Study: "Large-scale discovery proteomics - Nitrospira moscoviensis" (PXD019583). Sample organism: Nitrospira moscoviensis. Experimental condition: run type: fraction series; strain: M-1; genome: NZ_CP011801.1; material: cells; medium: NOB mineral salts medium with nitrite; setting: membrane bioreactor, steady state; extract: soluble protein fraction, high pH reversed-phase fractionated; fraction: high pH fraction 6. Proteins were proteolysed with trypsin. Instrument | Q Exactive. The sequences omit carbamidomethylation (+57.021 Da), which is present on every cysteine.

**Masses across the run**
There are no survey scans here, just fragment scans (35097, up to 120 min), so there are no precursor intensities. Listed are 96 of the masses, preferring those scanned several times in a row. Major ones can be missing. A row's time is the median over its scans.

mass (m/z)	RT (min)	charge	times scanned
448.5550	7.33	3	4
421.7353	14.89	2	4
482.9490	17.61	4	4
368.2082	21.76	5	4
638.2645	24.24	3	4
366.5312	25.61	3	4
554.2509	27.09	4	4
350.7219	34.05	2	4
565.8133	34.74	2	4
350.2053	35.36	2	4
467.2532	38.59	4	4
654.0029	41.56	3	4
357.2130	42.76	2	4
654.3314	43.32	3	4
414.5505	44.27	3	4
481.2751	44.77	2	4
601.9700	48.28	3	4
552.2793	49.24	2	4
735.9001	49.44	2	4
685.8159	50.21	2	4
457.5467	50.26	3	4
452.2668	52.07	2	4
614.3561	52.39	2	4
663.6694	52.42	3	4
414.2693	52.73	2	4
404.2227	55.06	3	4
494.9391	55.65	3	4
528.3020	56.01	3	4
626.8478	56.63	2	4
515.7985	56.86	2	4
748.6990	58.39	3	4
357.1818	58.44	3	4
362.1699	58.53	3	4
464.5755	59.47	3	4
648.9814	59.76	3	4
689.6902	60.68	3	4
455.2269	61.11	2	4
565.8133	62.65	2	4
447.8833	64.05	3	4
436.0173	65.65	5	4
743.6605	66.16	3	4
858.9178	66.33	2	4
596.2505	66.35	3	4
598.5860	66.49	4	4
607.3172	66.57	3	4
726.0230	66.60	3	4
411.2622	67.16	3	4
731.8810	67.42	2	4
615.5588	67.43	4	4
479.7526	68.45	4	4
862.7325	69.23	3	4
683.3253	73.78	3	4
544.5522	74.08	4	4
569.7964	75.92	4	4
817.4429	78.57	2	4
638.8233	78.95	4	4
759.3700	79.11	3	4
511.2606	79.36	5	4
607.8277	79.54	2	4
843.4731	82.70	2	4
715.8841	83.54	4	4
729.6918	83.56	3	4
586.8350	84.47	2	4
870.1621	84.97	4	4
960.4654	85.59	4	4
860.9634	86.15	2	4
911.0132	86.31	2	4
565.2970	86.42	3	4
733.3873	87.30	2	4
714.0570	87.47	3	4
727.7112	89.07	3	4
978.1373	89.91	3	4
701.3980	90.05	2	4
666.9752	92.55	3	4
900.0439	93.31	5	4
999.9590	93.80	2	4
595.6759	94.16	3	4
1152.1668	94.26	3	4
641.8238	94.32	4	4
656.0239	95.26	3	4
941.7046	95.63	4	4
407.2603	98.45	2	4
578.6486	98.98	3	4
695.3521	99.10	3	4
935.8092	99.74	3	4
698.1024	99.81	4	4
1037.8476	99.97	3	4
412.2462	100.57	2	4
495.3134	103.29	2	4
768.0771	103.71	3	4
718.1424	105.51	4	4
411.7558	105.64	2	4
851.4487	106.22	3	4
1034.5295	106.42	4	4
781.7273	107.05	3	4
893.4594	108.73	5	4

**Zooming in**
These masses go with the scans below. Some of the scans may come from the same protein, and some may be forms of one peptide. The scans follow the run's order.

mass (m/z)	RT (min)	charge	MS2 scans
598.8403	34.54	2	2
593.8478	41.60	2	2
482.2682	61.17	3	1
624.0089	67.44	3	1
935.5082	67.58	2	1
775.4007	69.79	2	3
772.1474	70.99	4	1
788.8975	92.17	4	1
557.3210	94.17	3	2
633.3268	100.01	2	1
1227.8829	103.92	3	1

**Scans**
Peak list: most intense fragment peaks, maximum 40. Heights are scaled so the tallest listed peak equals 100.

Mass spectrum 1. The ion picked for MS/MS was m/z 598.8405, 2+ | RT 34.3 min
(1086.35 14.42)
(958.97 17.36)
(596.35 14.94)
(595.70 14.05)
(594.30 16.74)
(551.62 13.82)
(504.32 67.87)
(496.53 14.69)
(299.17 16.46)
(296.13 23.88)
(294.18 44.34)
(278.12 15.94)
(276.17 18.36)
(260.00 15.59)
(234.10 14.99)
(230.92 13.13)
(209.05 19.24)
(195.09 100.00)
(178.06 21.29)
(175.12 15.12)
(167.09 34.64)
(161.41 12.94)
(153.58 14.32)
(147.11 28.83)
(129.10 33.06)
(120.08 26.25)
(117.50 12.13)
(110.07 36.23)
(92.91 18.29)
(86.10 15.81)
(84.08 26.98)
Ions assigned: 84.08 Imm-K-17, 86.10 Imm-L/I, 110.07 Imm-H, 120.08 Imm-F, 129.10 y1-18, 147.11 y1, 167.09 a2, 195.09 b2, 276.17 y2-18, 278.12 b3-18, 294.18 y2, 296.13 b3, 299.17 int VQA, 504.32 y4, 594.30 b6
Peptide candidates:
  GHTVQAVPIFK (confident, 99%)

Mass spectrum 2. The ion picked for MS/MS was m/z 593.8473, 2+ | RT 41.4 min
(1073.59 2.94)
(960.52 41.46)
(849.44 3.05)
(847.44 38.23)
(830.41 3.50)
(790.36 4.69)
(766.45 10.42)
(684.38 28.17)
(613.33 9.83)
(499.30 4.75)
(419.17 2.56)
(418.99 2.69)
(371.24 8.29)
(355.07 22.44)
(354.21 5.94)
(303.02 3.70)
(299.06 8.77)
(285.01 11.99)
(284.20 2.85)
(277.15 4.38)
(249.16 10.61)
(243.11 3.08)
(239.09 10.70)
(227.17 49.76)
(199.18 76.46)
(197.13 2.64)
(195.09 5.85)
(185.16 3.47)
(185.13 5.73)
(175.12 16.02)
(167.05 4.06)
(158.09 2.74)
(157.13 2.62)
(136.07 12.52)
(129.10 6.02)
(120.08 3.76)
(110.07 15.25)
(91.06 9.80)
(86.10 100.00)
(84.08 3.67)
Ions assigned: 86.10 Imm-L/I, 136.07 Imm-Y, 158.09 y1-17, 175.12 y1, 197.13 int PV, 199.18 a2, 227.17 b2, 243.11 int NQ, 249.16 int IY-28, 277.15 int IY, 354.21 y3-17, 371.24 y3, 499.30 y4, 613.33 y5, 684.38 y6, 830.41 y7-17, 847.44 y7, 960.52 y8
Peptide candidates:
  IIIYANQPVR (confident, 99%)

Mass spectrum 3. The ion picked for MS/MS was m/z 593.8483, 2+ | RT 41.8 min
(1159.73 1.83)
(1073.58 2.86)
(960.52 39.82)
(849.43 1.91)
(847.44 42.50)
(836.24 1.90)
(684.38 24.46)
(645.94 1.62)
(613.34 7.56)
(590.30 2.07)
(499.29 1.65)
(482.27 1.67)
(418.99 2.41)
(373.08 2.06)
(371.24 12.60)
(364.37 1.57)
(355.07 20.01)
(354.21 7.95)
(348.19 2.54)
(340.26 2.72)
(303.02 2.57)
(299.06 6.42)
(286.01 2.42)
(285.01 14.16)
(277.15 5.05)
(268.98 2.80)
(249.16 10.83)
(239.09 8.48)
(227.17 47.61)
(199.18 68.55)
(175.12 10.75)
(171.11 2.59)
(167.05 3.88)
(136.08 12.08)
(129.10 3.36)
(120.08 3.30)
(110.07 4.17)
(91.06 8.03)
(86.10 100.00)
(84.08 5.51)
The same precursor as scan 2 and at about the same time. Shared peaks include scan 2's b2, y1, y3, y5, y6, y7 and y8.
Ions assigned: 86.10 Imm-L/I, 136.08 Imm-Y, 175.12 y1, 199.18 a2, 227.17 b2, 249.16 int IY-28, 277.15 int IY, 340.26 b3, 348.19 int IYA, 354.21 y3-17, 371.24 y3, 482.27 y4-17, 613.34 y5, 684.38 y6, 847.44 y7, 960.52 y8
Peptide candidates:
  IIIYANQPVR (confident, 99%)

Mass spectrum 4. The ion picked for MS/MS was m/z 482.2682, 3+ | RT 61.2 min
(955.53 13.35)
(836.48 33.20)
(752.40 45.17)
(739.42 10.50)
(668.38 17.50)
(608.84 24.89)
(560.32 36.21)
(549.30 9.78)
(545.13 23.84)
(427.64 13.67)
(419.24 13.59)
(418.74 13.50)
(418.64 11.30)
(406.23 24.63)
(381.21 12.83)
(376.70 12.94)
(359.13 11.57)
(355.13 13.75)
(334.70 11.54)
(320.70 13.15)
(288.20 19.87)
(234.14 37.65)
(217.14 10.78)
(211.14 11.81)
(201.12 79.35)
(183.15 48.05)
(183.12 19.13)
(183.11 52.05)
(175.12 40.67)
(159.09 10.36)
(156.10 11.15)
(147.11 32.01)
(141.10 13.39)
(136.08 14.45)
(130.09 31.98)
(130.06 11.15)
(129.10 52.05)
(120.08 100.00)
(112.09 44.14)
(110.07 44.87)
Ions assigned: 112.09 Imm-R-17, 120.08 Imm-F, 129.10 y1-18, 130.09 y1-17, 147.11 y1, 201.12 a2, 234.14 y2, 381.21 y3, 406.23 y11(3+), 549.30 y5, 560.32 y10(2+), 608.84 y11(2+), 668.38 int PGLRPF
Peptide candidates:
  EVPGLRPFPAFSK (confident, 99%)

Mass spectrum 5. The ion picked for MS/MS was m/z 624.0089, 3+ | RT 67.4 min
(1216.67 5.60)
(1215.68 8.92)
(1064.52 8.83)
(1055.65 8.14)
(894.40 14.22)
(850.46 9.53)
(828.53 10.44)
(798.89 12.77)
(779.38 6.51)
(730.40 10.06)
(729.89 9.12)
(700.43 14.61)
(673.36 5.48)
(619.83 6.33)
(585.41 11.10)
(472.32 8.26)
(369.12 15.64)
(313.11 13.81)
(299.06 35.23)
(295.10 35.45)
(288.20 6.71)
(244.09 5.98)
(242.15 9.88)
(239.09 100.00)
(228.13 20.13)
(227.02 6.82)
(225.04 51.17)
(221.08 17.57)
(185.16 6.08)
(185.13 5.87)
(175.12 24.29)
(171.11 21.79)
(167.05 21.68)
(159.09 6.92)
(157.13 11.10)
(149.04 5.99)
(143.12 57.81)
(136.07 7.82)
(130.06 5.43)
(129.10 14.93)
Ions assigned: 143.12 a2, 171.11 b2, 175.12 y1, 228.13 b3, 242.15 int GAL, 288.20 y2, 472.32 y4, 585.41 y5, 700.43 y6, 729.89 y12(2+), 828.53 y7, 850.46 y15(2+), 1055.65 y9, 1215.68 y10
Peptide candidates:
  AVGALNECNIKDIALIR (confident, 99%)

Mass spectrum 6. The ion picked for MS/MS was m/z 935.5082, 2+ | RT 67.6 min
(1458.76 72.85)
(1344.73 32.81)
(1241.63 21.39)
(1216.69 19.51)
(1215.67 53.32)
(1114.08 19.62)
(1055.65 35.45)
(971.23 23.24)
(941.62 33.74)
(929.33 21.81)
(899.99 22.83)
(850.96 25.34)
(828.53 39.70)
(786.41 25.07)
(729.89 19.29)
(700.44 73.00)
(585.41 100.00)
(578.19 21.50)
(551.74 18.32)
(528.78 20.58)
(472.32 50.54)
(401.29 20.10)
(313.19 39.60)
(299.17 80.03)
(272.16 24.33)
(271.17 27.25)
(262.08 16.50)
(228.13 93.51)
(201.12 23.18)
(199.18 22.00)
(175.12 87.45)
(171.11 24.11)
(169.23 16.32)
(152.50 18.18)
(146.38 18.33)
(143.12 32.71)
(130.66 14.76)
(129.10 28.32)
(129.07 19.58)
The same neutral mass as scan 5, in a different charge state and at about the same time. Recurring here: that scan's y1, y4, y5, y6, y7, y9, y10 and y12(2+).
Ions assigned: 129.07 int GA, 143.12 a2, 171.11 b2, 175.12 y1, 228.13 b3, 271.17 y2-17, 299.17 b4, 401.29 y3, 472.32 y4, 585.41 y5, 700.44 y6, 729.89 y12(2+), 828.53 y7, 899.99 y16(2+), 941.62 y8, 1055.65 y9, 1215.67 y10, 1344.73 y11, 1458.76 y12
Peptide candidates:
  AVGALNECNIKDIALIR (confident, 99%)

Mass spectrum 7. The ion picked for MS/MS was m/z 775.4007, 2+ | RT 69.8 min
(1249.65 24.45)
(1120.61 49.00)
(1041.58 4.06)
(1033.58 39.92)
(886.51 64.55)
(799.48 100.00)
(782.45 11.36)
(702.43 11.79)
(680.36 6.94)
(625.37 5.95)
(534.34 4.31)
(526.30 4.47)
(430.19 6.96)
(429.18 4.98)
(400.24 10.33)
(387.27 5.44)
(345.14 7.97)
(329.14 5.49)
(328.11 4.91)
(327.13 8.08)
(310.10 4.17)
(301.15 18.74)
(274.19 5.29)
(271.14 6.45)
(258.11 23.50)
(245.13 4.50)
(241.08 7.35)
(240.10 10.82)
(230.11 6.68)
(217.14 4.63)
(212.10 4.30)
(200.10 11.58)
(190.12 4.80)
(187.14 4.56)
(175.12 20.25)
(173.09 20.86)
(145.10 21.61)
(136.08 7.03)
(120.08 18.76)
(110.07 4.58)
Ions assigned: 120.08 Imm-F, 145.10 a2, 173.09 b2, 175.12 y1, 200.10 int AQ, 230.11 int QE-28, 240.10 int QE-18, 258.11 int QE, 274.19 y2, 301.15 b3, 327.13 int QES-18, 329.14 int AQE, 345.14 int QES, 387.27 y3, 400.24 y7(2+), 430.19 b4, 526.30 int PPAFI, 534.34 y4, 625.37 int PPAFIV, 680.36 y12-18(2+), 702.43 y6, 782.45 y7-17, 799.48 y7, 886.51 y8, 1033.58 y9, 1120.61 y10, 1249.65 y11
Peptide candidates:
  TAQESFSPPAFIVR (confident, 99%)

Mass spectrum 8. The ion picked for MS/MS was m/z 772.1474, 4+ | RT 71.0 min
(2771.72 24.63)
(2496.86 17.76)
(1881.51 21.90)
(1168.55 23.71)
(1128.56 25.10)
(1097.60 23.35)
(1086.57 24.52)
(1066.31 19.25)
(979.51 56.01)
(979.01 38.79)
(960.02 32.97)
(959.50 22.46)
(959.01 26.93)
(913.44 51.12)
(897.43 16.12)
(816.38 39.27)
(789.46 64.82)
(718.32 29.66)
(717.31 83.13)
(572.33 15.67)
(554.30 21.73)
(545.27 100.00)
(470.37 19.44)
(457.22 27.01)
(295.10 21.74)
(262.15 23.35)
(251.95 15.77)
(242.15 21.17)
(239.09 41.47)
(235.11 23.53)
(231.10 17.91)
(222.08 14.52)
Ions assigned: nothing assigned
Peptide candidates: unidentified
Several fragments fit a peptide of similar m/z: GLADWVDKKDPPLRPLDPASPVGDGPESR (4+), giving 242.15 b3, 262.15 y2, 545.27 y5, 816.38 y8, 913.44 y9, 1128.56 b10

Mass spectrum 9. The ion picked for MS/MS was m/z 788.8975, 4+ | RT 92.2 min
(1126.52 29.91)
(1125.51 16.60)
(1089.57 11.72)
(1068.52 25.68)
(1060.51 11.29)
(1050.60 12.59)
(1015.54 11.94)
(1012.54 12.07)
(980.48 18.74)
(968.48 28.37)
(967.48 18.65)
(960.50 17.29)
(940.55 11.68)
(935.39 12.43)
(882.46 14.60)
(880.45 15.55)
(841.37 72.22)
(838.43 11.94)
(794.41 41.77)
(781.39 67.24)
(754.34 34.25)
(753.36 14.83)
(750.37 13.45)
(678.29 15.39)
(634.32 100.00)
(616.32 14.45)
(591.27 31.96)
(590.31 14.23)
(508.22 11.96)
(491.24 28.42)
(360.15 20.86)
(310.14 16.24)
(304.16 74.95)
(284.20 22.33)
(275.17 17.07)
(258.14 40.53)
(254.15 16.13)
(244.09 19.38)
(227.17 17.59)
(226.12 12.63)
Ions assigned: nothing assigned
Peptide candidates: unknown

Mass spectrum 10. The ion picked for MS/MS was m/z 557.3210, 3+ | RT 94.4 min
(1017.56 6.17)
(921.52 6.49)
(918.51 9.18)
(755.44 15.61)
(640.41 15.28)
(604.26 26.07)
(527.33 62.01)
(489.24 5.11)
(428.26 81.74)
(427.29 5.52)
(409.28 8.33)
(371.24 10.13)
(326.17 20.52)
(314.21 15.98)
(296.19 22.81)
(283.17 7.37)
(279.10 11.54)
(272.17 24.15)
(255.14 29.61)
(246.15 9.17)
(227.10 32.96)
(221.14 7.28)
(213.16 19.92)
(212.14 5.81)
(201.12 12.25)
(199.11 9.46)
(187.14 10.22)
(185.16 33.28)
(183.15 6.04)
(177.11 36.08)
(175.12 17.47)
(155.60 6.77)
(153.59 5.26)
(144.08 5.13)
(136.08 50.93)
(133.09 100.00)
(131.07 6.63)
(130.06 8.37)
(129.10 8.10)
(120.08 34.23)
Ions assigned: 136.08 Imm-Y, 175.12 y1, 185.16 a2, 199.11 int PE-28, 201.12 int VT, 213.16 b2, 227.10 int PE, 255.14 y2-17, 272.17 y2, 279.10 int YD, 296.19 b3-18, 314.21 b3, 326.17 int PEV, 371.24 y3, 409.28 b4-18, 427.29 b4, 428.26 y4, 527.33 y5, 604.26 int PEVYD, 640.41 y6, 755.44 y7, 918.51 y8, 1017.56 y9
Peptide candidates:
  IVTLPEVYDIVGVPR (confident, 99%)

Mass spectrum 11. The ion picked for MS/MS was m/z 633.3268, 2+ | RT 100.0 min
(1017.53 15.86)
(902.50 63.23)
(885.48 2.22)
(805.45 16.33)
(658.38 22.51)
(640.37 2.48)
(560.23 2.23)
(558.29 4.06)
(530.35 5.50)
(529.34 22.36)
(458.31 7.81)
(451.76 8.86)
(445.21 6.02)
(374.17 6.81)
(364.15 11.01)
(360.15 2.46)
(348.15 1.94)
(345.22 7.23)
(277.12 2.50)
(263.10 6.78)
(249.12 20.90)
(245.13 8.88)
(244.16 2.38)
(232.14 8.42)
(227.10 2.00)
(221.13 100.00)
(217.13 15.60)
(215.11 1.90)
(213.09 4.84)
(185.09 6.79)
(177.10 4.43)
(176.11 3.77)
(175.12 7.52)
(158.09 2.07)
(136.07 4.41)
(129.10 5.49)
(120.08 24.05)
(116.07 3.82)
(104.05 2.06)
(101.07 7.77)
Ions assigned: 120.08 Imm-F, 158.09 y1-17, 175.12 y1, 185.09 int DP-28, 213.09 int DP, 215.11 y2-17, 217.13 int PF-28, 221.13 a2, 232.14 y2, 245.13 int PF, 249.12 b2, 263.10 int FD, 277.12 int FE, 345.22 y3, 348.15 int FEA, 360.15 int FDP, 364.15 b3, 374.17 int PFE, 445.21 int PFEA, 451.76 y8(2+), 458.31 y4, 529.34 y5, 558.29 int PFEAL, 640.37 y6-18, 658.38 y6, 805.45 y7, 885.48 y8-17, 902.50 y8, 1017.53 y9
Peptide candidates:
  TFDPFEALLGR (confident, 99%)

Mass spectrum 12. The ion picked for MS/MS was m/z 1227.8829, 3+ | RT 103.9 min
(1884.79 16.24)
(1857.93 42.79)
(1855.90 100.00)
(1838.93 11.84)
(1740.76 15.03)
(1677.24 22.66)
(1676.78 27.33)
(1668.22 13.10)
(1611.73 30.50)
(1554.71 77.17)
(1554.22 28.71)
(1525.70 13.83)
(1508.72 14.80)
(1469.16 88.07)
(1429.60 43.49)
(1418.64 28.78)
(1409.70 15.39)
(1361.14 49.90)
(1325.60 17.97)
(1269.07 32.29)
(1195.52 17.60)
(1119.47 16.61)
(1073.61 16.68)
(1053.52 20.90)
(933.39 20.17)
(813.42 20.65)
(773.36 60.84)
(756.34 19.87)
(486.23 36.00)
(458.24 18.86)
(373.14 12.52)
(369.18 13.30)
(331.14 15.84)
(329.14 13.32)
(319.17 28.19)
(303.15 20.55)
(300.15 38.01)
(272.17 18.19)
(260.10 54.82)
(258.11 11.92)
Ions assigned: 258.11 int GAE, 260.10 b3, 300.15 int DAL, 303.15 a4, 319.17 y3, 329.14 int AGAE, 331.14 b4, 373.14 int GAED, 756.34 y7-17, 773.36 y7, 933.39 y8, 1119.47 y9, 1195.52 y20(2+), 1269.07 y21(2+), 1325.60 y22(2+), 1418.64 y24(2+), 1429.60 y11, 1469.16 y25(2+), 1525.70 y26(2+), 1554.22 y27(2+), 1554.71 y27(2+) 13C, 1611.73 y28(2+), 1884.79 y16
Peptide candidates:
  MAGAEDGITDALFTFTRPVSGDYFWCPPMESGR (confident, 99%)

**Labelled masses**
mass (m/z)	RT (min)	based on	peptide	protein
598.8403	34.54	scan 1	GHTVQAVPIFK	pepM
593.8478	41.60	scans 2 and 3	IIIYANQPVR	pepM
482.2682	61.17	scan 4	EVPGLRPFPAFSK	Dyp-type peroxidase (A0A0K2G6G9)
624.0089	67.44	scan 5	AVGALNECNIKDIALIR	pepM
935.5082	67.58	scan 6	AVGALNECNIKDIALIR	pepM
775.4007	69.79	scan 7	TAQESFSPPAFIVR	Dyp-type peroxidase (A0A0K2G6G9)
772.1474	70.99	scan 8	no label	-
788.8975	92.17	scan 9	no label	-
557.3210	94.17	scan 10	IVTLPEVYDIVGVPR	pepM
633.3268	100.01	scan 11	TFDPFEALLGR	Dyp-type peroxidase (A0A0K2G6G9)
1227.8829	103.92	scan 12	MAGAEDGITDALFTFTRPVSGDYFWCPPMESGR	Dyp-type peroxidase (A0A0K2G6G9)

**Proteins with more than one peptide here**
- Scans 1, 2, 3, 5, 6 and 10: 4 peptides of Phosphoenolpyruvate mutase (pepM, A0A0K2G853). These scans cover residues 231-240, 266-280, 332-348 and 529-539 of its 559 residues.
- Scans 4, 7, 11 and 12: 4 peptides of Dyp-type peroxidase (NITMOv2_0083, A0A0K2G6G9). These scans cover residues 60-72, 208-221 and 242-285 of its 294 residues.